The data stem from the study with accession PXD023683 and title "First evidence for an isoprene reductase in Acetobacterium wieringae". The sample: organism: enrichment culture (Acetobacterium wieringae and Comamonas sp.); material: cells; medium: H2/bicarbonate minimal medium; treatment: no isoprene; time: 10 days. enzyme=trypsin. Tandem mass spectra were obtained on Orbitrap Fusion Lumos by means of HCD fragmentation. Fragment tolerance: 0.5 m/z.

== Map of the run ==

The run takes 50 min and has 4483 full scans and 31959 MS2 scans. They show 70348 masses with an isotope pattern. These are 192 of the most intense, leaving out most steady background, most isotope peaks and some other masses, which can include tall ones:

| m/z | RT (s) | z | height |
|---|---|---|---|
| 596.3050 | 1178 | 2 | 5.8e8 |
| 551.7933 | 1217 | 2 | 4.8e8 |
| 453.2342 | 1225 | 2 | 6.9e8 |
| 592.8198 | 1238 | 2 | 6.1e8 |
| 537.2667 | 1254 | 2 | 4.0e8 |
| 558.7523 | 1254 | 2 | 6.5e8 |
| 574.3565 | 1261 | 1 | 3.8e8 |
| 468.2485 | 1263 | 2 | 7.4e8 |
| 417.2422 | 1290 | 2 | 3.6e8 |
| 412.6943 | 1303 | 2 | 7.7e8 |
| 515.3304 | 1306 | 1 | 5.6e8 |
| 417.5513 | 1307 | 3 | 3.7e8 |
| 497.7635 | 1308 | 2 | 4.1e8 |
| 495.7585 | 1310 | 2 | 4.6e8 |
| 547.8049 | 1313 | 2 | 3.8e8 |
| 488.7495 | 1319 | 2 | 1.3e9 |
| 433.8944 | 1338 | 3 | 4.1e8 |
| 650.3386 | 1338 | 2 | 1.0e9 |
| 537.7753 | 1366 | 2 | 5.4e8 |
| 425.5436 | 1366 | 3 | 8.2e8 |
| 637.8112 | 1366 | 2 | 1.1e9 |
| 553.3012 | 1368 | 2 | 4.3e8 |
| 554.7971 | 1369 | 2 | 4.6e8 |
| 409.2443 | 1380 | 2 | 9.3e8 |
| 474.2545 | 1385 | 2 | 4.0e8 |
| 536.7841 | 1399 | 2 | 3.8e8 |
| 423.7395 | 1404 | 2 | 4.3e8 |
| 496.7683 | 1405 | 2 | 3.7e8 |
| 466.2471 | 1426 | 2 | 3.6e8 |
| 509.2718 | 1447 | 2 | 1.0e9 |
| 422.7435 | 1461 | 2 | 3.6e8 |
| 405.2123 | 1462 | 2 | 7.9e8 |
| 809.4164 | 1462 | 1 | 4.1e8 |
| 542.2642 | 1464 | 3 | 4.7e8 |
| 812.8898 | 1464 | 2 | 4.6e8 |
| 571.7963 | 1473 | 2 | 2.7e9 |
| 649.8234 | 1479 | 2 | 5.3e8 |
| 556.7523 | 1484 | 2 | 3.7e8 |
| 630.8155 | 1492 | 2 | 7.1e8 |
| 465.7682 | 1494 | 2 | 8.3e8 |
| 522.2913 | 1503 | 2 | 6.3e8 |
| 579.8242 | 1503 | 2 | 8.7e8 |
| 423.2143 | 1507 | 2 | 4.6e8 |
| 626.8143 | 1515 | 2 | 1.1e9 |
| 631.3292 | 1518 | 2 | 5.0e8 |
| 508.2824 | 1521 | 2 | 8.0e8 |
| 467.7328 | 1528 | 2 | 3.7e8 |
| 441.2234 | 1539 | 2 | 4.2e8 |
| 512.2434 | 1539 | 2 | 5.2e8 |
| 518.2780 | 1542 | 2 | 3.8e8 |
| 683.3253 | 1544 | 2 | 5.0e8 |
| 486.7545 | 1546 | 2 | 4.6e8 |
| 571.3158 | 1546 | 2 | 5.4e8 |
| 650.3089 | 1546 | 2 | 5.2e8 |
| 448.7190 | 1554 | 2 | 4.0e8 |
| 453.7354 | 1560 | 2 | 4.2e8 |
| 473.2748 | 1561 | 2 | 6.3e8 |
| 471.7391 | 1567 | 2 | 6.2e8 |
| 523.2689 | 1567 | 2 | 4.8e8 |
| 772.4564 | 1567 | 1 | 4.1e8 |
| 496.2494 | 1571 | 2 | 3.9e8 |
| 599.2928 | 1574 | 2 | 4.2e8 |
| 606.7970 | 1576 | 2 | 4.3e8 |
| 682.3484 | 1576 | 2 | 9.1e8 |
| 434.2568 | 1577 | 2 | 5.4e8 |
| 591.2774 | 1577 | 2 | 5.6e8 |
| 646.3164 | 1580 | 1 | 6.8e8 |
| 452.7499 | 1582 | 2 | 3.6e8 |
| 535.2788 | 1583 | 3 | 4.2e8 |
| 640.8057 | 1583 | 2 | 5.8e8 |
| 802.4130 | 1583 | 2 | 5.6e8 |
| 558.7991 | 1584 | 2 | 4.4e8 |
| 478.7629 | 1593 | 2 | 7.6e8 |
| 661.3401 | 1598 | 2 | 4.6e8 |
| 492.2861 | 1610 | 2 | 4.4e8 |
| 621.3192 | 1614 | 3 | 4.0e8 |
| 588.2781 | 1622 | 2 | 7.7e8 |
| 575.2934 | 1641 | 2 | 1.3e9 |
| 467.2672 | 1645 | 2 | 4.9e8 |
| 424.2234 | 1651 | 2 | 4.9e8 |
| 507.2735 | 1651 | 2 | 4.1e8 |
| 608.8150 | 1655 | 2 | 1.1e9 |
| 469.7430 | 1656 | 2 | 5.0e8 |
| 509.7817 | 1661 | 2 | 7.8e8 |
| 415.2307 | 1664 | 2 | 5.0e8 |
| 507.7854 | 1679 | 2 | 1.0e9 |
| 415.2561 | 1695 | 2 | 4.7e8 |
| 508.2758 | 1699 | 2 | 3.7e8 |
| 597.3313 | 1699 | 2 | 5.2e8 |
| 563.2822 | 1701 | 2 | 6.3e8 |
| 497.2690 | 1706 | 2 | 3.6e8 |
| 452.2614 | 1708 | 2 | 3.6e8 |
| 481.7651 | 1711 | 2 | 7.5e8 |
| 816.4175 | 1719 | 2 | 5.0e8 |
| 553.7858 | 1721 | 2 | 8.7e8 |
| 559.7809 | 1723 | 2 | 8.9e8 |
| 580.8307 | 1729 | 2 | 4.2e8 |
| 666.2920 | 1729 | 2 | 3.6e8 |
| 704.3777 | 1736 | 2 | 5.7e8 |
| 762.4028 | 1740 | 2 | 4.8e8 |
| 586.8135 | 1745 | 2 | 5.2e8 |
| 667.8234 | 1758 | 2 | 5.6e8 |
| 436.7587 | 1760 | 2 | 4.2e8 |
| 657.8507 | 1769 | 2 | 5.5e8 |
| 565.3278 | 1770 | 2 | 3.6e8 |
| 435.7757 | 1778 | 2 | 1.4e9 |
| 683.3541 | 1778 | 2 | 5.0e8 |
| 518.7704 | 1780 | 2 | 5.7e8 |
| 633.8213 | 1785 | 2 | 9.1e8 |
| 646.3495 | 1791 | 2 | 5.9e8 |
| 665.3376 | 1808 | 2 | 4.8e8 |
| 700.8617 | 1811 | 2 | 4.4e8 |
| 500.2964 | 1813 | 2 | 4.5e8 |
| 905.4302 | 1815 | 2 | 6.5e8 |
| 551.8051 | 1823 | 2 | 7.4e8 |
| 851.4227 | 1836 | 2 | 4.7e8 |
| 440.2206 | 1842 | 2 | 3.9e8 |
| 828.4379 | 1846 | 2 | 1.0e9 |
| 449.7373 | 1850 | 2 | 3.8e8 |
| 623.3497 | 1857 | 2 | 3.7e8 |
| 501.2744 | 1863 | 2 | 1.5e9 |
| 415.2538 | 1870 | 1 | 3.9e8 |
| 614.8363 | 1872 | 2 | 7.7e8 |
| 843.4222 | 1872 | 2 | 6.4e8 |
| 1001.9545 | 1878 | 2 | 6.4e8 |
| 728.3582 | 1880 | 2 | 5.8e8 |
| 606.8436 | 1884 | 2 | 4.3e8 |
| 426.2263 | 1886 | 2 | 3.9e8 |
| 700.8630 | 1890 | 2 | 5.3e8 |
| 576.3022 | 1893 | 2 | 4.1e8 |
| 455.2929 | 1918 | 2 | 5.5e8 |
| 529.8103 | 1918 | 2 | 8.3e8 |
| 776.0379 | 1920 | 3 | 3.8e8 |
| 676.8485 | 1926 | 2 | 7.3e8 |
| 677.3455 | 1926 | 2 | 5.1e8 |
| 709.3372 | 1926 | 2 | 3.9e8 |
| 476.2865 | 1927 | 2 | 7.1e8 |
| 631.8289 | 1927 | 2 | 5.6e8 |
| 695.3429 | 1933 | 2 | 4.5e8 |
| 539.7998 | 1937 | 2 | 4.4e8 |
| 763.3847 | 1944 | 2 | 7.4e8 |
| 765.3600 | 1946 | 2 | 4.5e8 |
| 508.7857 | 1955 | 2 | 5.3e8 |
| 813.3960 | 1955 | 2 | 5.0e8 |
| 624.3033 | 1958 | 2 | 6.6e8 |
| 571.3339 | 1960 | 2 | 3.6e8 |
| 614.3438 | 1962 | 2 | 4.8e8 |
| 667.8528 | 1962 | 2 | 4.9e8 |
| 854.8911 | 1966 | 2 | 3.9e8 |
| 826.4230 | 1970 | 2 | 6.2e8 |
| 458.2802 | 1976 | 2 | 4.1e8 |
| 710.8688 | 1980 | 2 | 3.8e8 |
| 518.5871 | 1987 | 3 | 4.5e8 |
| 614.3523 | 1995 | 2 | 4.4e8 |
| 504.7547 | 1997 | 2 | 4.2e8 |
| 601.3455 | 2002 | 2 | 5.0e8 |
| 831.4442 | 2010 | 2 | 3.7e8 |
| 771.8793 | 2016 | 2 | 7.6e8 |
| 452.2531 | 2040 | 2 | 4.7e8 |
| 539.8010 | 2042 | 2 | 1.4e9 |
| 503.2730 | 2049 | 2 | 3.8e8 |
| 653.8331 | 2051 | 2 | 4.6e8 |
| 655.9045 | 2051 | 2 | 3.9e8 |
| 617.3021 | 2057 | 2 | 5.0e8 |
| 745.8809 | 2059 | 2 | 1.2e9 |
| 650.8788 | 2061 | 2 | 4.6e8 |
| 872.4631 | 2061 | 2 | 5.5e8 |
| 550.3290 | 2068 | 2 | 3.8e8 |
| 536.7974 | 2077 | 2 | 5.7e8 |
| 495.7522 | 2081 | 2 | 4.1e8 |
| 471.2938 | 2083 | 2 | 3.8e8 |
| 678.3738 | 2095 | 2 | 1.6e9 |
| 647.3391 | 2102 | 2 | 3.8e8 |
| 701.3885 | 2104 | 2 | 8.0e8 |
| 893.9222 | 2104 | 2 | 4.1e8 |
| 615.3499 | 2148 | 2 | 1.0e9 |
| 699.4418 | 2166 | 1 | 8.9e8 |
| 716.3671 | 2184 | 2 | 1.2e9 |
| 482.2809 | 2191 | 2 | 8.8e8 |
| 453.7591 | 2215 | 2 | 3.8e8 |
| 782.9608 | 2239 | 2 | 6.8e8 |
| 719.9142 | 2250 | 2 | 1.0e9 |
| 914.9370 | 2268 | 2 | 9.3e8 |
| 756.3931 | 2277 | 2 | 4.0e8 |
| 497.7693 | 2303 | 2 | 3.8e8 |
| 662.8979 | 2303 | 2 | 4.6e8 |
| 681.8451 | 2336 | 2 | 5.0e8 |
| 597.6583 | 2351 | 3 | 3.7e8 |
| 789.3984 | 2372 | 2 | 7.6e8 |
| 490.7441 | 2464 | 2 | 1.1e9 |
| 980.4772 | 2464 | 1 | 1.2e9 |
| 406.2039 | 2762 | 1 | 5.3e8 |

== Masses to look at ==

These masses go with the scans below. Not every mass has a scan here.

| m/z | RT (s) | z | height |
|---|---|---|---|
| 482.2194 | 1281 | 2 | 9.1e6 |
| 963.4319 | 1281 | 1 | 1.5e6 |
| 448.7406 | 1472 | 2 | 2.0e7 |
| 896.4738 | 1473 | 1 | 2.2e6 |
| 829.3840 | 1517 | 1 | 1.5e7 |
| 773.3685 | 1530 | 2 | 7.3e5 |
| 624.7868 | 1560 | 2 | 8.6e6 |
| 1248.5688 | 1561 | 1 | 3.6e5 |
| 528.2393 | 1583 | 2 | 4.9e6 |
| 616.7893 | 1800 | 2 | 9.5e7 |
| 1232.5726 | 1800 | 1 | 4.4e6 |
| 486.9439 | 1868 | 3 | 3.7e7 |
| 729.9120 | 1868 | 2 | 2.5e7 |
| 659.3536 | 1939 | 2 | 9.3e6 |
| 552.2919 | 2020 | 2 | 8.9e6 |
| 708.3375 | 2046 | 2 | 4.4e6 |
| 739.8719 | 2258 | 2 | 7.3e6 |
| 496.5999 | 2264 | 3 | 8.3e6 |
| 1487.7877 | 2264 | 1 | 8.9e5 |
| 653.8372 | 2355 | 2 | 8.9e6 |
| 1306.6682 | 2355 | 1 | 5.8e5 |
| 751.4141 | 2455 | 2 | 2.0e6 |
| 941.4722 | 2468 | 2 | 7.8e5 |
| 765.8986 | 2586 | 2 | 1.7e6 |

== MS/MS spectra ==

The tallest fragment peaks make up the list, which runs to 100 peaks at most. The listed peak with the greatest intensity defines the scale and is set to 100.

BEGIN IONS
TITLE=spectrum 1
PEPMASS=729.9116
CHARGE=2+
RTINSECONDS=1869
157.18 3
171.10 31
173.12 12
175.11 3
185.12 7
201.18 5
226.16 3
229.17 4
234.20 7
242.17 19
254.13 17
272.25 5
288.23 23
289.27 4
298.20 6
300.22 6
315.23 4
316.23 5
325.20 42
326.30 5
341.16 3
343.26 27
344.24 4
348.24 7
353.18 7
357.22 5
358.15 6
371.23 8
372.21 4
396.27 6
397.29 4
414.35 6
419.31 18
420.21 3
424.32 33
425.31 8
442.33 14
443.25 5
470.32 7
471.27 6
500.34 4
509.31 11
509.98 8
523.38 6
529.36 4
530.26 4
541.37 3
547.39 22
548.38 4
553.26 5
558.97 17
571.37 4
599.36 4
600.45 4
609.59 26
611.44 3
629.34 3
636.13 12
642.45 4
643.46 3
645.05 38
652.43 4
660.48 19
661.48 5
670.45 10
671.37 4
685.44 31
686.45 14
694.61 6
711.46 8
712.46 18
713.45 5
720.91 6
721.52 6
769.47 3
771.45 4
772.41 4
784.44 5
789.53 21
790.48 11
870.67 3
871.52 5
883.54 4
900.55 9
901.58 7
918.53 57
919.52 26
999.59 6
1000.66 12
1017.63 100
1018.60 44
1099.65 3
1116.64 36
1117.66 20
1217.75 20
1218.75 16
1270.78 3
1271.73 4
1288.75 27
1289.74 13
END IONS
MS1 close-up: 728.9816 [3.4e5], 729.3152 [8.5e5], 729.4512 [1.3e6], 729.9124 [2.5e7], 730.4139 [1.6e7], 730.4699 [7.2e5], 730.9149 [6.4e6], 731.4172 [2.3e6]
Peaks accounted for:
* 1017.63 = y9+
* 918.53 = y8+
* 1018.60 = y9+ isotope
* 325.20 = b4-H2O+
* 645.05 = y12++
* 1116.64 = y10+
* 424.32 = b5-H2O+
* 685.44 = y13-H2O++
* 171.10 = b2+
* 343.26 = b4+
* 1288.75 = y12+
* 919.52 = y8+ isotope
* 609.59 = y11++
* 547.39 = y5+
* 789.53 = y7+
* 1117.66 = y10+ isotope
* 1217.75 = y11+
* 242.17 = b3+
* 660.48 = y6+
* 419.31 = y4+
* 558.97 = y10++
* 1218.75 = y11+ isotope
* 442.33 = b5+
* 1289.74 = y12+ isotope
* 1000.66 = y9-NH3+
* 636.13 = y12-H2O++
* 509.31 = y9++
* 790.48 = y7+ isotope
* 670.45 = b7+
* 900.55 = y8-H2O+
* 348.24 = y3+
* 234.20 = y2+
* 414.35 = a5+
* 523.38 = b6-H2O+
* 999.59 = y9-H2O+
* 661.48 = y6+ isotope
* 443.25 = b5+ isotope
* 671.37 = b7+ isotope
* 1271.73 = y12-NH3+
* 652.43 = b7-H2O+
* 548.38 = y5+ isotope
* 315.23 = a4+
* 529.36 = y5-H2O+
* 1099.65 = y10-NH3+
* 420.21 = y4+ isotope
* 541.37 = b6+
* 1270.78 = y12-H2O+
Assignment: AVATVVEELKANSK (confidence 0.99)

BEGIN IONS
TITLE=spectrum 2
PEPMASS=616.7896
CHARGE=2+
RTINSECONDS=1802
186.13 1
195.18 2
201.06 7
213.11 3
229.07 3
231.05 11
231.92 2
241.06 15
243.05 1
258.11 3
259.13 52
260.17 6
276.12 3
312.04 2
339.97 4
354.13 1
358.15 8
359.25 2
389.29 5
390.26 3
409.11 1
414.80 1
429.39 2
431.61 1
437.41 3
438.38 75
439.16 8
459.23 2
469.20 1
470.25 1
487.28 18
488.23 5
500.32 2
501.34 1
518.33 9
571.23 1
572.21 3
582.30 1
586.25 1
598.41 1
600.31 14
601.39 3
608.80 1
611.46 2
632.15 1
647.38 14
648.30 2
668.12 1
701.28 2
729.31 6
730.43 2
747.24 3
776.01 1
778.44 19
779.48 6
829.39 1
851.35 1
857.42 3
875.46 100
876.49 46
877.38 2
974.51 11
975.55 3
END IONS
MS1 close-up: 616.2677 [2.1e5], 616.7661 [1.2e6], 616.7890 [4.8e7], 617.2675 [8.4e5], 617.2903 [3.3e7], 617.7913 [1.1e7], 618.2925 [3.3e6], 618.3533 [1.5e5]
Peaks accounted for:
* 875.46 = y7+
* 438.38 = y7++
* 259.13 = b2+
* 876.49 = y7+ isotope
* 778.44 = y6+
* 241.06 = b2-H2O+
* 647.38 = y5+
* 231.05 = a2+
* 974.51 = y8+
* 518.33 = y4+
* 358.15 = b3+
* 779.48 = y6+ isotope
* 389.29 = y3+
* 258.11 = y2-H2O+
* 857.42 = y7-H2O+
* 276.12 = y2+
* 975.55 = y8+ isotope
* 648.30 = y5+ isotope
* 359.25 = b3+ isotope
Assignment: EEVPMEEIEK (confidence 0.99)

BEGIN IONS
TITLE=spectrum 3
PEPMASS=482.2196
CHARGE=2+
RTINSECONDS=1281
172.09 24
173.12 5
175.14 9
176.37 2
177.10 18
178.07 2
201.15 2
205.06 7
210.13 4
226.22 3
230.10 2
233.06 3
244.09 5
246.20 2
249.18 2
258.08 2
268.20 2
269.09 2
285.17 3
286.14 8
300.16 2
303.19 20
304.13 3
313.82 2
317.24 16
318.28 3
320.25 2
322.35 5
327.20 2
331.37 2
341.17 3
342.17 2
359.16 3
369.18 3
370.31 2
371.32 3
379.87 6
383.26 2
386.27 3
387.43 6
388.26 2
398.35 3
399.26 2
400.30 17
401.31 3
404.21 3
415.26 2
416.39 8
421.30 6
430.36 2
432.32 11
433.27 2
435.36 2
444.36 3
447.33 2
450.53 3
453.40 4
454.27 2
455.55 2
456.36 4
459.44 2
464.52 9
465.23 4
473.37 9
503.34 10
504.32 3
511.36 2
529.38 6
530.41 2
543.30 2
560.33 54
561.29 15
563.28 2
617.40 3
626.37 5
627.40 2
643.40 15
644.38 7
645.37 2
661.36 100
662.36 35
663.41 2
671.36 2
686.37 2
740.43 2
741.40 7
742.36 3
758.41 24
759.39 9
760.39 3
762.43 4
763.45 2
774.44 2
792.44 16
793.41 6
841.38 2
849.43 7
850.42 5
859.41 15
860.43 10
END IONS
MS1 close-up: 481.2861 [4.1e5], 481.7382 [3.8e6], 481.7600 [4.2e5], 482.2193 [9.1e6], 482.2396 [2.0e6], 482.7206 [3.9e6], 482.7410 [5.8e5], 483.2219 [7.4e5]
Peaks accounted for:
* 661.36 = y7+
* 560.33 = y6+
* 662.36 = y7+ isotope
* 172.09 = b2+
* 303.19 = b3+
* 792.44 = y8+
* 317.24 = y3+
* 561.29 = y6+ isotope
* 643.40 = y7-H2O+
* 432.32 = y4+
* 503.34 = y5+
* 473.37 = prec-H2O++
* 175.14 = y1+
* 416.39 = y9-H2O++
* 286.14 = b3-NH3+
* 849.43 = y9+
* 793.41 = y8+ isotope
* 285.17 = b3-H2O+
* 404.21 = b4+
* 386.27 = b4-H2O+
* 300.16 = y3-NH3+
Assignment: NGMTGADAAR (confidence 0.99)

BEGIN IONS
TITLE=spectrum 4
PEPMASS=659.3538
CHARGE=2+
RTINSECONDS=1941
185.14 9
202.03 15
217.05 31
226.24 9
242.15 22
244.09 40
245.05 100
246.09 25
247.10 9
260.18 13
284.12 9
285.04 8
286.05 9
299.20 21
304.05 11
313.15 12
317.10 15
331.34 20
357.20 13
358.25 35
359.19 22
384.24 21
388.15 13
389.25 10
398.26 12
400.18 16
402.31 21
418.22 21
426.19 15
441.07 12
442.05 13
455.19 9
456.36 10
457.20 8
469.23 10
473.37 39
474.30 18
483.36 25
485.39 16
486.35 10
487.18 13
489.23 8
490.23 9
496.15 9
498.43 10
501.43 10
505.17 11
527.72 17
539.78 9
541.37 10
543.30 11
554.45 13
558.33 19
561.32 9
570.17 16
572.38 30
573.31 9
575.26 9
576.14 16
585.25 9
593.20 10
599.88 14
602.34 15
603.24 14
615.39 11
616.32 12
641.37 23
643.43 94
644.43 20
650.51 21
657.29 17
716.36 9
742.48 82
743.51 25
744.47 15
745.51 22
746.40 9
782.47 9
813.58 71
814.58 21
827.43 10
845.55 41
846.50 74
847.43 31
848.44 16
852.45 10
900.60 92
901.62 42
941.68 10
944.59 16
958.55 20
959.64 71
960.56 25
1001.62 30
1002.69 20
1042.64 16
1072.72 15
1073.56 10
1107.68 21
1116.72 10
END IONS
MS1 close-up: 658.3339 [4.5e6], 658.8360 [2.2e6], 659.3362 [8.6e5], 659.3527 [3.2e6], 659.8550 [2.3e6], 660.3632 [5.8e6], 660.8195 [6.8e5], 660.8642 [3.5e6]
Peaks accounted for:
* 643.43 = y7+
* 900.60 = y10+
* 742.48 = y8+
* 813.58 = y9+
* 901.62 = y10+ isotope
* 845.55 = b10+
* 473.37 = y5+
* 572.38 = y6+
* 1001.62 = y11+
* 743.51 = y8+ isotope
* 418.22 = b5+
* 402.31 = y4+
* 299.20 = b4-H2O+
* 814.58 = y9+ isotope
* 650.51 = prec-H2O++
* 1002.69 = y11+ isotope
* 644.43 = y7+ isotope
* 331.34 = y3+
* 657.29 = b8-H2O+
* 400.18 = b5-H2O+
* 317.10 = b4+
* 202.03 = b3+
* 260.18 = y2+
* 554.45 = y6-H2O+
* 487.18 = b6-H2O+
* 505.17 = b6+
* 1116.72 = y12+
* 456.36 = y5-NH3+
* 827.43 = b10-H2O+
* 573.31 = y6+ isotope
Assignment: GGSDTSAVAVAAALK (confidence 0.80) or GGSDTSAVAVAAAIK (confidence 0.15)
These differ only by I and L, which have the same mass.

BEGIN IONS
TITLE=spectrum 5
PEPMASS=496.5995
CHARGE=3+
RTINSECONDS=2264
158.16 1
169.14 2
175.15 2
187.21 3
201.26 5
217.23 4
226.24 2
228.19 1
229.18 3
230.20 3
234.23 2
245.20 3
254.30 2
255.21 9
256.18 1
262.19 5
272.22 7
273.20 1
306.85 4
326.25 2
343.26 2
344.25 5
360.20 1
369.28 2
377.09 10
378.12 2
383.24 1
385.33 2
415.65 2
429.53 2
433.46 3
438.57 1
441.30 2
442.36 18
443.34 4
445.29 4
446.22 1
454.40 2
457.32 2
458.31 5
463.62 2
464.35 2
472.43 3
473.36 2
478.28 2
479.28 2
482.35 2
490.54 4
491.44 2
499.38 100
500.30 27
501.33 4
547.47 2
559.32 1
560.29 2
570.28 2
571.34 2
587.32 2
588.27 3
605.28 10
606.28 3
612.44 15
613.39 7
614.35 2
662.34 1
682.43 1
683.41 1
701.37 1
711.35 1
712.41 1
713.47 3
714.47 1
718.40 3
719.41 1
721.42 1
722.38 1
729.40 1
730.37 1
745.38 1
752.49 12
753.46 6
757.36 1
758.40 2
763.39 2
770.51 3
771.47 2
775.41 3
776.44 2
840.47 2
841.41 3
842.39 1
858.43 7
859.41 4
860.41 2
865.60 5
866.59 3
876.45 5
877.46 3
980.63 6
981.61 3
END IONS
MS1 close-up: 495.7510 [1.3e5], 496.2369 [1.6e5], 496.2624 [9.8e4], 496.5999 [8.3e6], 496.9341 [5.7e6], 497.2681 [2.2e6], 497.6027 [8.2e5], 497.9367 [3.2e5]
Peaks accounted for:
* 499.38 = y5+
* 500.30 = y5+ isotope
* 442.36 = y4+
* 612.44 = y6+
* 752.49 = y8-H2O+
* 605.28 = b5+
* 377.09 = b3+ or y8-H2O++
* 255.21 = y2-NH3+
* 272.22 = y2+
* 613.39 = y6+ isotope
* 858.43 = b8-H2O+
* 980.63 = y10-H2O+
* 865.60 = y9-H2O+
* 262.19 = b2+
* 876.45 = b8+
* 443.34 = y4+ isotope
* 770.51 = y8+
* 606.28 = b5+ isotope
* 713.47 = y7+
* 588.27 = b5-NH3+
* 775.41 = b7+
* 718.40 = b6+
* 877.46 = b8+ isotope
* 482.35 = y5-NH3+
* 385.33 = y3+
* 587.32 = b5-H2O+
* 175.15 = y1+
* 758.40 = b7-NH3+
* 771.47 = y8+ isotope
* 776.44 = b7+ isotope
* 714.47 = y7+ isotope
* 719.41 = b6+ isotope
Assignment: FNDLDLGTIGGLPR (confidence 0.99)

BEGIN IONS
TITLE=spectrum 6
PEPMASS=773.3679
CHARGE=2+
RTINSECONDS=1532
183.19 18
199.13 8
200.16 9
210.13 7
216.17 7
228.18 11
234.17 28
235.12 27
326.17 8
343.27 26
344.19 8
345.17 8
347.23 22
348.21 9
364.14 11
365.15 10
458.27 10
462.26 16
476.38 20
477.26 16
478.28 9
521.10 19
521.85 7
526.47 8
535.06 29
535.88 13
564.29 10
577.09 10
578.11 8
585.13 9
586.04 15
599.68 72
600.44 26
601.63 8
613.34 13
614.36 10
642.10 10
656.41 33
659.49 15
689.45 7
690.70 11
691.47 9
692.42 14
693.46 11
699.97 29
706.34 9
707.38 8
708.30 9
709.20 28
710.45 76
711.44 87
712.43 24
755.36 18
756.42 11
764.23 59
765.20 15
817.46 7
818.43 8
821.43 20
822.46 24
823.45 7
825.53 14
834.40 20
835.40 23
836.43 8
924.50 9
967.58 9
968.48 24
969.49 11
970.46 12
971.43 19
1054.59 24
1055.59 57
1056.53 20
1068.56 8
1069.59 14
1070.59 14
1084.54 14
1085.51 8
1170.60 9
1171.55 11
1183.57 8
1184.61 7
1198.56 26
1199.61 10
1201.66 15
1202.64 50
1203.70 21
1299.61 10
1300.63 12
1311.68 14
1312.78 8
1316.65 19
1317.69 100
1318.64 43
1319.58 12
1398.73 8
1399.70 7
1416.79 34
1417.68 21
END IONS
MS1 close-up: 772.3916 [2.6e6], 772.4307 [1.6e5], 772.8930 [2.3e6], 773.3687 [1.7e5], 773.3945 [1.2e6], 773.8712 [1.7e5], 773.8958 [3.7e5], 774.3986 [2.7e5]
Peaks accounted for:
* 764.23 = prec-H2O++
* 1318.64 = y11+
* 343.27 = b3+
* 347.23 = y3+
* 971.43 = b8+
* 755.36 = b6-NH3+
* 462.26 = y4+
* 1084.54 = b9+
* 1300.63 = y11-H2O+
* 1319.58 = y11+ isotope
* 756.42 = b6-NH3+ isotope
* 228.18 = b2+
* 458.27 = b4+
* 200.16 = a2+
* 326.17 = b3-NH3+
* 1085.51 = b9+ isotope
* 210.13 = b2-H2O+
Assignment: KVDDQWQALDGDR (confidence 0.75)

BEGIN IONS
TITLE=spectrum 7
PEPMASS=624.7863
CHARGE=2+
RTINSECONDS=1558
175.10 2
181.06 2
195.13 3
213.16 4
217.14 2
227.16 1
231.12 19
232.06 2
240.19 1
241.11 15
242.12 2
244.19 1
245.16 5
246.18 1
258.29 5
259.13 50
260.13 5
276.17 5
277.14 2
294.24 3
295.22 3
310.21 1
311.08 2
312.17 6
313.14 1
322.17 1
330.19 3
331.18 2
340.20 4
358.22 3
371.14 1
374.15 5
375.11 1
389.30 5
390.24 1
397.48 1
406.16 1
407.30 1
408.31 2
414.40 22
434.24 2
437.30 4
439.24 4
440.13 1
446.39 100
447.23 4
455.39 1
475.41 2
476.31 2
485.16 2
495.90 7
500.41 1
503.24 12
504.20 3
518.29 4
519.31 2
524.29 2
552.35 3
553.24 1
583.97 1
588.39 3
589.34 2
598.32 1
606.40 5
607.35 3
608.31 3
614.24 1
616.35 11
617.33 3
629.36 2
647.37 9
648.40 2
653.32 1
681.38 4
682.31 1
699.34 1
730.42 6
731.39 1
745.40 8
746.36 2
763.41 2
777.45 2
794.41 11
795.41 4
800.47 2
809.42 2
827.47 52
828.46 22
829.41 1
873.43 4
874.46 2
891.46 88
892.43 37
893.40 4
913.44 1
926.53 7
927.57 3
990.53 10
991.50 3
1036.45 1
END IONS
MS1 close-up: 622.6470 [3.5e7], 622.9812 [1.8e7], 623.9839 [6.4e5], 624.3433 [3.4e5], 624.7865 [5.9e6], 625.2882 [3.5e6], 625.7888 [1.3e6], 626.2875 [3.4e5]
Compared with scan 2, this peptide measures about 15.99 Da heavier. Recurring here: that scan's b2+, b3+, y2+, y3+, y4+ and y5+. Shifted by that mass, divided by the ion's charge: scan 2's y6+ to 794.41, y7+ to 891.46, y7++ to 446.39, y8+ to 990.53.
Peaks accounted for:
* 446.39 = y7++
* 891.46 = y7+
* 259.13 = b2+
* 892.43 = y7+ isotope
* 231.12 = a2+
* 241.11 = b2-H2O+
* 794.41 = y6+
* 990.53 = y8+
* 647.37 = y5+
* 276.17 = y2+
* 389.30 = y3+
* 873.43 = y7-H2O+
* 795.41 = y6+ isotope
* 518.29 = y4+
* 340.20 = b3-H2O+
* 991.50 = y8+ isotope
* 358.22 = b3+
* 330.19 = a3+
* 648.40 = y5+ isotope
* 390.24 = y3+ isotope
Assignment: EEVPM[Oxidation]EEIEK (confidence 0.99)

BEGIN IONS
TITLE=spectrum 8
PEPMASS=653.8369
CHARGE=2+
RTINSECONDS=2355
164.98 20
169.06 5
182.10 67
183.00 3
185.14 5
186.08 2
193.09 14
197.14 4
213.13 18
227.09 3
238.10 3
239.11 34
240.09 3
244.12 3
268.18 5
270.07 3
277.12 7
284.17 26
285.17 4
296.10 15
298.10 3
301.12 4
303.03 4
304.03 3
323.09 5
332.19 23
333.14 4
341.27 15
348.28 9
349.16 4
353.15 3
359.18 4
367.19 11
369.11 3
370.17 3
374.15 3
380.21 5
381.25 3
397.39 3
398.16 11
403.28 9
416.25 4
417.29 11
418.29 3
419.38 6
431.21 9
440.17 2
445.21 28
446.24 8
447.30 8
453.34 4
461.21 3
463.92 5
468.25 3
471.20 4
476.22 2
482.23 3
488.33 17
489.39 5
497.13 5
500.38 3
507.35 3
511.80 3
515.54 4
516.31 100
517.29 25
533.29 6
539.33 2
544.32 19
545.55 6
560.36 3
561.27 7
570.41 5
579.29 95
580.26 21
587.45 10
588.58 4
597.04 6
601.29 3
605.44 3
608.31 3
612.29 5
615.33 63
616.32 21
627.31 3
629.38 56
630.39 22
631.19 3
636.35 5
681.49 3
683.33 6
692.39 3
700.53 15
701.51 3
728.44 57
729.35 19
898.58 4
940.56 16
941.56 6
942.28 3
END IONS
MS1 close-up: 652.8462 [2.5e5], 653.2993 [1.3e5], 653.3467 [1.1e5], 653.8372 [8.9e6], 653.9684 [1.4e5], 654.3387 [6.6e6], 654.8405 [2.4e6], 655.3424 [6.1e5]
Peaks accounted for:
* 516.31 = a5+
* 579.29 = y6+
* 182.10 = y1+
* 615.33 = b6+
* 728.44 = b7+
* 239.11 = y2+
* 580.26 = y6+ isotope
* 616.32 = b6+ isotope
* 729.35 = b7+ isotope
* 544.32 = b5+
* 940.56 = b9+
* 296.10 = y3+
* 367.19 = y4+
* 431.21 = b4+
* 403.28 = a4+
* 561.27 = y6-H2O+
* 941.56 = b9+ isotope
* 268.18 = b3+
* 169.06 = a2+
* 197.14 = b2+
* 692.39 = y7+
* 482.23 = y5+
Assignment: VPAYLAIPDAGGY (confidence 0.99)

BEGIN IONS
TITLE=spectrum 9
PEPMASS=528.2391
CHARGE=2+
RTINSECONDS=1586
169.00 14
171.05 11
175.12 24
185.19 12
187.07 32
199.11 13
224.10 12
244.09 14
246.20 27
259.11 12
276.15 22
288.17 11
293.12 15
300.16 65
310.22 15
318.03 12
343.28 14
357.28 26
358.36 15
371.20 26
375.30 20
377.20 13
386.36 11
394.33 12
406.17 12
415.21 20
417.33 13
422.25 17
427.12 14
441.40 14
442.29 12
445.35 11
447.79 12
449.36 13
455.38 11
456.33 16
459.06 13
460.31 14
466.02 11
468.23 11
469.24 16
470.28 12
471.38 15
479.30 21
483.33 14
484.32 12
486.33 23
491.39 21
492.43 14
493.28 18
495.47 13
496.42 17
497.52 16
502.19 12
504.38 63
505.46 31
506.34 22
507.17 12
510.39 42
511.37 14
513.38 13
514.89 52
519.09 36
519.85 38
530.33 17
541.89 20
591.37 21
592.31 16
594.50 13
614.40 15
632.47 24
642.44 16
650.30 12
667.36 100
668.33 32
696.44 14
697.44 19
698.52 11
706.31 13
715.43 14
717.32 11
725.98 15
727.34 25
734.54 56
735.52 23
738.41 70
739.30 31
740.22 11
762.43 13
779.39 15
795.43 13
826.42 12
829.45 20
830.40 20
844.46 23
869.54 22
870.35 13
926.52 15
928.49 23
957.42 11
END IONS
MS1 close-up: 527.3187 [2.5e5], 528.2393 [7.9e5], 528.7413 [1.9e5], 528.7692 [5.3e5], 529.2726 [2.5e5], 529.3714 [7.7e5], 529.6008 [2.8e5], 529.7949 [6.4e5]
Peaks accounted for:
* 667.36 = y5+
* 738.41 = y6+
* 300.16 = b3-H2O+
* 504.38 = y4+
* 519.09 = prec-H2O++
* 187.07 = b2+
* 668.33 = y5+ isotope
* 739.30 = y6+ isotope
* 246.20 = y2+
* 357.28 = y3-H2O+
* 371.20 = b4-H2O+
* 486.33 = y4-H2O+
* 869.54 = y7+
* 375.30 = y3+
* 926.52 = y8+
* 169.00 = b2-H2O+
* 870.35 = y7+ isotope
* 650.30 = y5-NH3+
Assignment: EGMAYEEVK (confidence 0.99)

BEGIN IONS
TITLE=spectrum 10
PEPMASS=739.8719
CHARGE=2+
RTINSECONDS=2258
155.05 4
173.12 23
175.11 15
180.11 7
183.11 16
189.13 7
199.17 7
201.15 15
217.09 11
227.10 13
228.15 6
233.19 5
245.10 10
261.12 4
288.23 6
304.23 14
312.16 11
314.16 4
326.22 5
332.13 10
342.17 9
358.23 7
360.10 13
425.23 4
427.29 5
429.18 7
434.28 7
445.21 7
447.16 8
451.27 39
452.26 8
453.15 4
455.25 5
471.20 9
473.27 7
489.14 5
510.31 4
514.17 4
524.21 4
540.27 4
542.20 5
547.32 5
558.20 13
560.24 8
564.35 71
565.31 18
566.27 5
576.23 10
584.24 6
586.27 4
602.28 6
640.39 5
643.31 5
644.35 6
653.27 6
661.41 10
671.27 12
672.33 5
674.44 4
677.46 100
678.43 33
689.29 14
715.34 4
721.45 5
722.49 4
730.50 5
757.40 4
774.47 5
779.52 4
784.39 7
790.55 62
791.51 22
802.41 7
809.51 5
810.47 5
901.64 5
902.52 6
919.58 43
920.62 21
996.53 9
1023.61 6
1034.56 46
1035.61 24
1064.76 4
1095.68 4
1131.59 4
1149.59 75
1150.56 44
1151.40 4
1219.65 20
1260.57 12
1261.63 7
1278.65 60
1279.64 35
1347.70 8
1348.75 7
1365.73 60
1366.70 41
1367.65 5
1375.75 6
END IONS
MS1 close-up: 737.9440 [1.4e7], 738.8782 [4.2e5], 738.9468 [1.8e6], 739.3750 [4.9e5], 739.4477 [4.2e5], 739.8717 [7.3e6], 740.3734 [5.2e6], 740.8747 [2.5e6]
Peaks accounted for:
* 677.46 = y5+
* 1149.59 = y9+
* 564.35 = y4+
* 790.55 = y6+
* 1365.73 = y11+
* 1278.65 = y10+
* 1034.56 = y8+
* 1150.56 = y9+ isotope
* 919.58 = y7+
* 1366.70 = y11+ isotope
* 451.27 = y3+
* 1279.64 = y10+ isotope
* 678.43 = y5+ isotope
* 1035.61 = y8+ isotope
* 173.12 = a2+
* 791.51 = y6+ isotope
* 920.62 = y7+ isotope
* 565.31 = y4+ isotope
* 183.11 = b2-H2O+
* 201.15 = b2+
* 175.11 = y1+
* 304.23 = y2+
* 689.29 = b6+
* 671.27 = b6-H2O+
* 1260.57 = y10-H2O+
* 312.16 = b3-H2O+
* 1347.70 = y11-H2O+
* 452.26 = y3+ isotope
* 560.24 = b5+
* 802.41 = b7+
* 434.28 = y3-NH3+
* 445.21 = b4+
* 784.39 = b7-H2O+
* 902.52 = y7-NH3+
* 901.64 = y7-H2O+
* 542.20 = b5-H2O+
* 547.32 = y4-NH3+
* 427.29 = b4-H2O+
* 672.33 = b6-H2O+ isotope
* 1131.59 = y9-H2O+
Assignment: LSEDDEIILFER (confidence 0.99)

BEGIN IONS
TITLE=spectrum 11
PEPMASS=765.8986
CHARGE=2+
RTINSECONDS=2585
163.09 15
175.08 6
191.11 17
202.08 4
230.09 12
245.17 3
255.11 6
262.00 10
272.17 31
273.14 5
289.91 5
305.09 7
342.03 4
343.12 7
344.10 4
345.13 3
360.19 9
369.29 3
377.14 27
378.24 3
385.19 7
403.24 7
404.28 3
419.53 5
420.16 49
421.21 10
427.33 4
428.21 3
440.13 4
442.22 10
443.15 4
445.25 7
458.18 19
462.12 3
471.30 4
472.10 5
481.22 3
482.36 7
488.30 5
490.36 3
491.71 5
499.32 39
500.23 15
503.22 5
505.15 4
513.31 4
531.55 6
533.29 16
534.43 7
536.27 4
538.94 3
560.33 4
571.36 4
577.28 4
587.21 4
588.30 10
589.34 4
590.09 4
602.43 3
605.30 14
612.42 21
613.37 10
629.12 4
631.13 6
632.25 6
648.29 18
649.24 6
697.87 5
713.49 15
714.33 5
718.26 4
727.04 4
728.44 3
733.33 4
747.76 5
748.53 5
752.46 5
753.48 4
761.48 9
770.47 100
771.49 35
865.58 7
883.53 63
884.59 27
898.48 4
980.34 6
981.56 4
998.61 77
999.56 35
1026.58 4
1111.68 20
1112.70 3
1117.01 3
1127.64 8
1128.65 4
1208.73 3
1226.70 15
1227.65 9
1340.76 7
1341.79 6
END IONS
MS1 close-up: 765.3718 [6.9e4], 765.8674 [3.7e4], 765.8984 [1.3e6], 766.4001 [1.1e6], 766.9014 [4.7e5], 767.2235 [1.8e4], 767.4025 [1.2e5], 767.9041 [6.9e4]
Against scan 5, the neutral mass is about 43.01 Da heavier. The peaks in common include scan 5's y1+, y2+, y3+, y4+, y5+, y6+, y7+ and y8+. Shifted by that mass: scan 5's b2+ to 305.09, b5+ to 648.29, b6+ to 761.48.
Peaks accounted for:
* 770.47 = y8+
* 998.61 = y10+
* 883.53 = y9+
* 420.16 = b3+
* 499.32 = y5+
* 771.49 = y8+ isotope
* 999.56 = y10+ isotope
* 272.17 = y2+
* 884.59 = y9+ isotope
* 612.42 = y6+
* 1111.68 = y11+
* 648.29 = b5+
* 191.11 = b1+
* 533.29 = b4+
* 163.09 = a1+
* 713.49 = y7+
* 1226.70 = y12+
* 500.23 = y5+ isotope
* 442.22 = y4+
* 421.21 = b3+ isotope
* 613.37 = y6+ isotope
* 761.48 = b6+
* 1227.65 = y12+ isotope
* 385.19 = y3+
* 1340.76 = y13+
* 534.43 = b4+ isotope
* 482.36 = y5-NH3+
* 305.09 = b2+
* 865.58 = y9-H2O+
* 403.24 = b3-NH3+
* 1341.79 = y13+ isotope
* 649.24 = b5+ isotope
* 175.08 = y1+
* 714.33 = y7+ isotope
* 752.46 = y8-H2O+
* 733.33 = a6+
* 1112.70 = y11+ isotope
* 1208.73 = y12-H2O+
Assignment: [Carbamyl]-FNDLDLGTIGGLPR (confidence 0.90)

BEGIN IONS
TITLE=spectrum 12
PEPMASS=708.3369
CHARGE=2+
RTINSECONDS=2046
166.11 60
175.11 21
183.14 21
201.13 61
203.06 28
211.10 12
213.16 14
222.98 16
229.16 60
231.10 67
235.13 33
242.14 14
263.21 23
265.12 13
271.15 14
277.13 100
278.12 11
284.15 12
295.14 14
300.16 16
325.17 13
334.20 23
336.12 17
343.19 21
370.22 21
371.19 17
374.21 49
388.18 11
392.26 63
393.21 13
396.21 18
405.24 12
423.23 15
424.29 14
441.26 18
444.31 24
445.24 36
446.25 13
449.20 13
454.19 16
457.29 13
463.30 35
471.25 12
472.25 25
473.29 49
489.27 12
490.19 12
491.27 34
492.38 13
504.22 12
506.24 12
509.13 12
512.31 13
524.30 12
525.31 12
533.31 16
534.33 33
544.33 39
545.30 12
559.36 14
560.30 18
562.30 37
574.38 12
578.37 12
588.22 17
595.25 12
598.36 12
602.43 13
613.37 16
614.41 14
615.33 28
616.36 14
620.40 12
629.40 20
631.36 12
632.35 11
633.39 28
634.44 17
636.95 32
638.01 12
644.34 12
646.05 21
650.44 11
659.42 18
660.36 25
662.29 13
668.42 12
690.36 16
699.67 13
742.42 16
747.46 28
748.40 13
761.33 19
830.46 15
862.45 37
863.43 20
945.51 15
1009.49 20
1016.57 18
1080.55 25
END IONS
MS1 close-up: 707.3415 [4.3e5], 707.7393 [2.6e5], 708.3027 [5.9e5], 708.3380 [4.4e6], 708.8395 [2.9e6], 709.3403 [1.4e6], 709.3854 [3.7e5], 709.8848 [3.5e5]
Peaks accounted for:
* 277.13 = y2-H2O+
* 392.26 = b3+
* 201.13 = a2+
* 229.16 = b2+
* 166.11 = y1+
* 374.21 = b3-H2O+
* 473.29 = b4-H2O+
* 544.33 = b5-H2O+
* 562.30 = b5+
* 463.30 = a4+
* 491.27 = b4+
* 534.33 = a5+
* 633.39 = b6+
* 615.33 = b6-H2O+
* 761.33 = b7+
* 396.21 = y3+
* 830.46 = b8-H2O+
* 616.36 = b6-H2O+ isotope
* 295.14 = y2+
* 393.21 = b3+ isotope
* 492.38 = b4+ isotope
* 449.20 = y4-H2O+
* 545.30 = b5-H2O+ isotope
* 211.10 = b2-H2O+
Assignment: EVYVAAQSTATEF (confidence 0.99)

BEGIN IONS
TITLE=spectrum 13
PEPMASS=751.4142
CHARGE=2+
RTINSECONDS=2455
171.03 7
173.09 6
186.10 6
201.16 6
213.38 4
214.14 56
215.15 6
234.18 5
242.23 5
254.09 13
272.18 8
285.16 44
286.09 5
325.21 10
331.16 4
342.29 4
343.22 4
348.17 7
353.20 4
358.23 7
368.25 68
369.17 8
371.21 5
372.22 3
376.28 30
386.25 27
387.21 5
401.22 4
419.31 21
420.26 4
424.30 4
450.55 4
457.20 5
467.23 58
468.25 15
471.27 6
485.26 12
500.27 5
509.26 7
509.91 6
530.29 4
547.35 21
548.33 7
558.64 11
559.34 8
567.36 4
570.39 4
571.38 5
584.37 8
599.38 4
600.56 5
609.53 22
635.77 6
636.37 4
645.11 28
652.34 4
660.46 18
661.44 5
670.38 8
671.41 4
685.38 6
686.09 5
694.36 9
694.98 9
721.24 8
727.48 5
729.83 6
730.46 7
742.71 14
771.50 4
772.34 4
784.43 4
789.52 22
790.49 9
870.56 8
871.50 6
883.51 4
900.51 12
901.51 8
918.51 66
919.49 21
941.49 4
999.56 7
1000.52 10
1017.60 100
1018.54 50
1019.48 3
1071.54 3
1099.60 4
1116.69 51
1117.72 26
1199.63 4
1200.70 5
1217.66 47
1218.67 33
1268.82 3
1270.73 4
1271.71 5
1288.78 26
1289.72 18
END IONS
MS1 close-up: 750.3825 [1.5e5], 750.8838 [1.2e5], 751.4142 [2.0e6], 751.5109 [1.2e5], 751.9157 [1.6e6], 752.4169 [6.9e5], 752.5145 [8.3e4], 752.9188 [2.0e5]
Compared with scan 1, this peptide measures about 43.01 Da heavier. Shared peaks include scan 1's y7+, y8+, y9+, y10+, y11+, y11++, y12+ and y12++. Shifted by that mass: that scan's b2+ to 214.14, b3+ to 285.16, b4+ to 386.25, b5+ to 485.26, b6+ to 584.37.
Peaks accounted for:
* 1017.60 = y9+
* 368.25 = b4-H2O+
* 918.51 = y8+
* 467.23 = b5-H2O+
* 214.14 = b2+
* 1116.69 = y10+
* 1018.54 = y9+ isotope
* 1217.66 = y11+
* 285.16 = b3+
* 1218.67 = y11+ isotope
* 645.11 = y12++
* 386.25 = b4+
* 1288.78 = y12+
* 1117.72 = y10+ isotope
* 789.52 = y7+
* 609.53 = y11++
* 419.31 = y4+
* 547.35 = y5+
* 919.49 = y8+ isotope
* 1289.72 = y12+ isotope
* 660.46 = y6+
* 468.25 = b5-H2O+ isotope
* 742.71 = prec-H2O++
* 485.26 = b5+
* 900.51 = y8-H2O+
* 1000.52 = y9-NH3+
* 790.49 = y7+ isotope
* 694.36 = y13++
* 369.17 = b4-H2O+ isotope
* 584.37 = b6+
* 348.17 = y3+
* 999.56 = y9-H2O+
* 358.23 = a4+
* 548.33 = y5+ isotope
* 186.10 = a2+
* 234.18 = y2+
* 661.44 = y6+ isotope
* 1271.71 = y12-NH3+
* 1200.70 = y11-NH3+
* 387.21 = b4+ isotope
* 1099.60 = y10-NH3+
* 331.16 = y3-NH3+
* 1270.73 = y12-H2O+
* 420.26 = y4+ isotope
* 771.50 = y7-H2O+
* 1199.63 = y11-H2O+
* 530.29 = y5-NH3+
* 401.22 = y4-H2O+
* 1268.82 = b12+
Assignment: [Carbamyl]-AVATVVEELKANSK (confidence 0.90)

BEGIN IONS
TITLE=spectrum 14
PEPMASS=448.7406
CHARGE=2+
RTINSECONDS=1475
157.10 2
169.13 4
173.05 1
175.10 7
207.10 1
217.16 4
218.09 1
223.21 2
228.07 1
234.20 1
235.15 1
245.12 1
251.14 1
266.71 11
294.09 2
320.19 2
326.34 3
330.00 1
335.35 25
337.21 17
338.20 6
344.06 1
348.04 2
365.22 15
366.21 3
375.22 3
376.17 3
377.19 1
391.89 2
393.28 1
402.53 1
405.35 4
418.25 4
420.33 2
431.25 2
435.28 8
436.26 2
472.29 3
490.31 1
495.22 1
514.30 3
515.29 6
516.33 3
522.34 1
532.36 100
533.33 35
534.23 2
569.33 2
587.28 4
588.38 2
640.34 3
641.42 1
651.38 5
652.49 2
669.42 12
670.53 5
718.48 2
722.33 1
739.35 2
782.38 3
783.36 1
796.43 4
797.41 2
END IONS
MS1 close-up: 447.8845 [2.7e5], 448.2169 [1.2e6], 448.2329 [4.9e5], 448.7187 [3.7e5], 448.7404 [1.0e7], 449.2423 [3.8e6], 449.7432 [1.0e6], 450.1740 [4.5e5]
Peaks accounted for:
* 532.36 = y4+
* 533.33 = y4+ isotope
* 335.35 = y5++
* 337.21 = a4+
* 365.22 = b4+
* 669.42 = y5+
* 266.71 = y4++
* 435.28 = y3+
* 175.10 = y1+
* 338.20 = y2+
* 515.29 = y4-NH3+
* 670.53 = y5+ isotope
* 651.38 = y5-H2O+
* 418.25 = y3-NH3+
* 782.38 = y6+
* 514.30 = y4-H2O+
* 366.21 = b4+ isotope
* 516.33 = y4-NH3+ isotope
* 420.33 = y7++
* 320.19 = y2-H2O+
* 436.26 = y3+ isotope
* 652.49 = y5-H2O+ isotope
* 783.36 = y6+ isotope
Assignment: GGIHPPYR (confidence 0.99)

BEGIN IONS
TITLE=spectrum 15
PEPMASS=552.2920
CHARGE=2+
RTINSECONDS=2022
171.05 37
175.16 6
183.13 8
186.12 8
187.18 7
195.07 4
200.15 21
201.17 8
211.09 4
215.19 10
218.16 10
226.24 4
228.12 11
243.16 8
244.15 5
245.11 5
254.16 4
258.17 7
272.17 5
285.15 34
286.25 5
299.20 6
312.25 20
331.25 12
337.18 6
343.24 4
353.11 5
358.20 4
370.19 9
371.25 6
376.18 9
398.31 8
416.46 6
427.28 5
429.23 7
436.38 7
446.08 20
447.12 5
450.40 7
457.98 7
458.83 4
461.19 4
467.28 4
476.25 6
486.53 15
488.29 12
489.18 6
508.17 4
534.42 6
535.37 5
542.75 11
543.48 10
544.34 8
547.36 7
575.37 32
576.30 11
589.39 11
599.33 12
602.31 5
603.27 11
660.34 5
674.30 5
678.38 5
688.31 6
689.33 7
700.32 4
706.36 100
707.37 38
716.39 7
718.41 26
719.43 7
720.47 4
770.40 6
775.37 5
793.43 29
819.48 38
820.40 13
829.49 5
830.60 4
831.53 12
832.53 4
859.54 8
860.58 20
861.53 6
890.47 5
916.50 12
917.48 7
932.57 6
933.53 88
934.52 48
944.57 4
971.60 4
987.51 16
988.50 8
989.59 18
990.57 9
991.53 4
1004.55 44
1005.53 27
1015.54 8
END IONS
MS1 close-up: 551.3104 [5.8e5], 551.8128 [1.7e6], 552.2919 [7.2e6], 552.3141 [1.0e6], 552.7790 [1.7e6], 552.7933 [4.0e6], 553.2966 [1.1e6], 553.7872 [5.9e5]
Peaks accounted for:
* 706.36 = y6+
* 933.53 = y8+
* 934.52 = y8+ isotope
* 1004.55 = y9+
* 707.37 = y6+ isotope
* 819.48 = y7+
* 171.05 = b2+
* 285.15 = b3+
* 575.37 = y5+
* 1005.53 = y9+ isotope
* 200.15 = y2-H2O+
* 987.51 = y9-NH3+
* 820.40 = y7+ isotope
* 916.50 = y8-NH3+
* 331.25 = y3+
* 576.30 = y5+ isotope
* 218.16 = y2+
* 543.48 = prec-H2O++
* 370.19 = a4+
* 988.50 = y9-NH3+ isotope
* 398.31 = b4+
* 689.33 = y6-NH3+
* 917.48 = y8-NH3+ isotope
* 429.23 = y4-NH3+
* 688.31 = y6-H2O+
Assignment: VANLMEDIAK (confidence 0.99)

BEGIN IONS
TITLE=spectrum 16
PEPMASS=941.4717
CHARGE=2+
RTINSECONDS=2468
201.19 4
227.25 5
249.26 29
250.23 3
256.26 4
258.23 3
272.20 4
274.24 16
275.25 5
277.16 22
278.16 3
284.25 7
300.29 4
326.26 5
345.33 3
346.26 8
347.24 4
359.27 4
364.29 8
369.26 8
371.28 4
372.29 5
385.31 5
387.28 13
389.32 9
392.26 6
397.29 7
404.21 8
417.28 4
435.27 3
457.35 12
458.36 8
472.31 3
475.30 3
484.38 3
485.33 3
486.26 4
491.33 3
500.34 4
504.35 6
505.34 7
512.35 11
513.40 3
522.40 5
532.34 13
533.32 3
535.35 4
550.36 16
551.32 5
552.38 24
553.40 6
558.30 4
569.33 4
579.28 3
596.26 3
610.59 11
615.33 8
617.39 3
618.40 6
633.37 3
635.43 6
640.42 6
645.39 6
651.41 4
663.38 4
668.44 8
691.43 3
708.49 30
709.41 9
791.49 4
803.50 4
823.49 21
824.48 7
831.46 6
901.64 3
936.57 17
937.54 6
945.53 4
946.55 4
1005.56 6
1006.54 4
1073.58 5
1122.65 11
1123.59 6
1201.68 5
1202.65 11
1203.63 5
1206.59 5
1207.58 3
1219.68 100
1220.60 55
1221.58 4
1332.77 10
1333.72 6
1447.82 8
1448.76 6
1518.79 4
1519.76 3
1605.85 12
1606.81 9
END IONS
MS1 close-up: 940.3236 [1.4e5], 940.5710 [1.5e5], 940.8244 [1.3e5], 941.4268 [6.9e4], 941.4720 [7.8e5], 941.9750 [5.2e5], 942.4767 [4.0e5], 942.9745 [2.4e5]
Peaks accounted for:
* 1219.68 = y10+
* 1220.60 = y10+ isotope
* 708.49 = y6+
* 249.26 = a2+
* 552.38 = y4+
* 277.16 = b2+
* 823.49 = y7+
* 936.57 = y8+
* 550.36 = b5+
* 532.34 = b5-H2O+
* 1605.85 = y14+
* 610.59 = y10++
* 1122.65 = y9+
* 1202.65 = y10-NH3+
* 1332.77 = y11+
* 389.32 = y3+
* 1606.81 = y14+ isotope
* 709.41 = y6+ isotope
* 346.26 = b3-H2O+
* 1447.82 = y12+
* 364.29 = b3+
* 824.48 = y7+ isotope
* 1333.72 = y11+ isotope
* 937.54 = y8+ isotope
* 553.40 = y4+ isotope
* 1448.76 = y12+ isotope
* 1123.59 = y9+ isotope
* 645.39 = b6-H2O+
* 635.43 = a6+
* 1203.63 = y10-NH3+ isotope
* 1201.68 = y10-H2O+
* 372.29 = y3-NH3+
* 551.32 = b5+ isotope
* 522.40 = a5+
* 275.25 = y2+
* 663.38 = b6+
* 1518.79 = y13+
* 417.28 = b4-H2O+
* 535.35 = y4-NH3+
* 651.41 = y5+
* 371.28 = y3-H2O+
* 946.55 = b8+
* 803.50 = y14++
* 691.43 = y6-NH3+
* 435.27 = b4+
* 258.23 = y2-NH3+
* 1519.76 = y13+ isotope
* 633.37 = y5-H2O+
Assignment: YLSADLPWLDGVYNQK (confidence 0.99)

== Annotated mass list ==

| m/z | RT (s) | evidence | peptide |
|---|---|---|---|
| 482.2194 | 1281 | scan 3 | NGMTGADAAR |
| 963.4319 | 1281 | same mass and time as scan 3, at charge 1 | NGMTGADAAR |
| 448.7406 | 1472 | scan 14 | GGIHPPYR |
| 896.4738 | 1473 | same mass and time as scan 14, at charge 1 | GGIHPPYR |
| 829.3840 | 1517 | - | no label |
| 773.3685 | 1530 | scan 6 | KVDDQWQALDGDR (uncertain) |
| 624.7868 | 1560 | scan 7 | EEVPM[Oxidation]EEIEK |
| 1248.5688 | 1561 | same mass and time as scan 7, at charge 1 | EEVPM[Oxidation]EEIEK |
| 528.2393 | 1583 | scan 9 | EGMAYEEVK |
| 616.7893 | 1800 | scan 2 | EEVPMEEIEK |
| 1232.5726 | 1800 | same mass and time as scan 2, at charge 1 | EEVPMEEIEK |
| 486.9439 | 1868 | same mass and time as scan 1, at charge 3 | AVATVVEELKANSK |
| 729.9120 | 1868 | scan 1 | AVATVVEELKANSK |
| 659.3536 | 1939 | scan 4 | GGSDTSAVAVAAALK (I or L uncertain) |
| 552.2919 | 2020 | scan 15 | VANLMEDIAK |
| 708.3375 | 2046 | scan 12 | EVYVAAQSTATEF |
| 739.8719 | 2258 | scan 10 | LSEDDEIILFER |
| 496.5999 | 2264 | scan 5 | FNDLDLGTIGGLPR |
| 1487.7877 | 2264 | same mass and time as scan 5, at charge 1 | FNDLDLGTIGGLPR |
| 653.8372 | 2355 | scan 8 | VPAYLAIPDAGGY |
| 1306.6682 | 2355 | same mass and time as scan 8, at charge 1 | VPAYLAIPDAGGY |
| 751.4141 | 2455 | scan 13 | [Carbamyl]-AVATVVEELKANSK |
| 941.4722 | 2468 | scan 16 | YLSADLPWLDGVYNQK |
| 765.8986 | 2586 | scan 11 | [Carbamyl]-FNDLDLGTIGGLPR |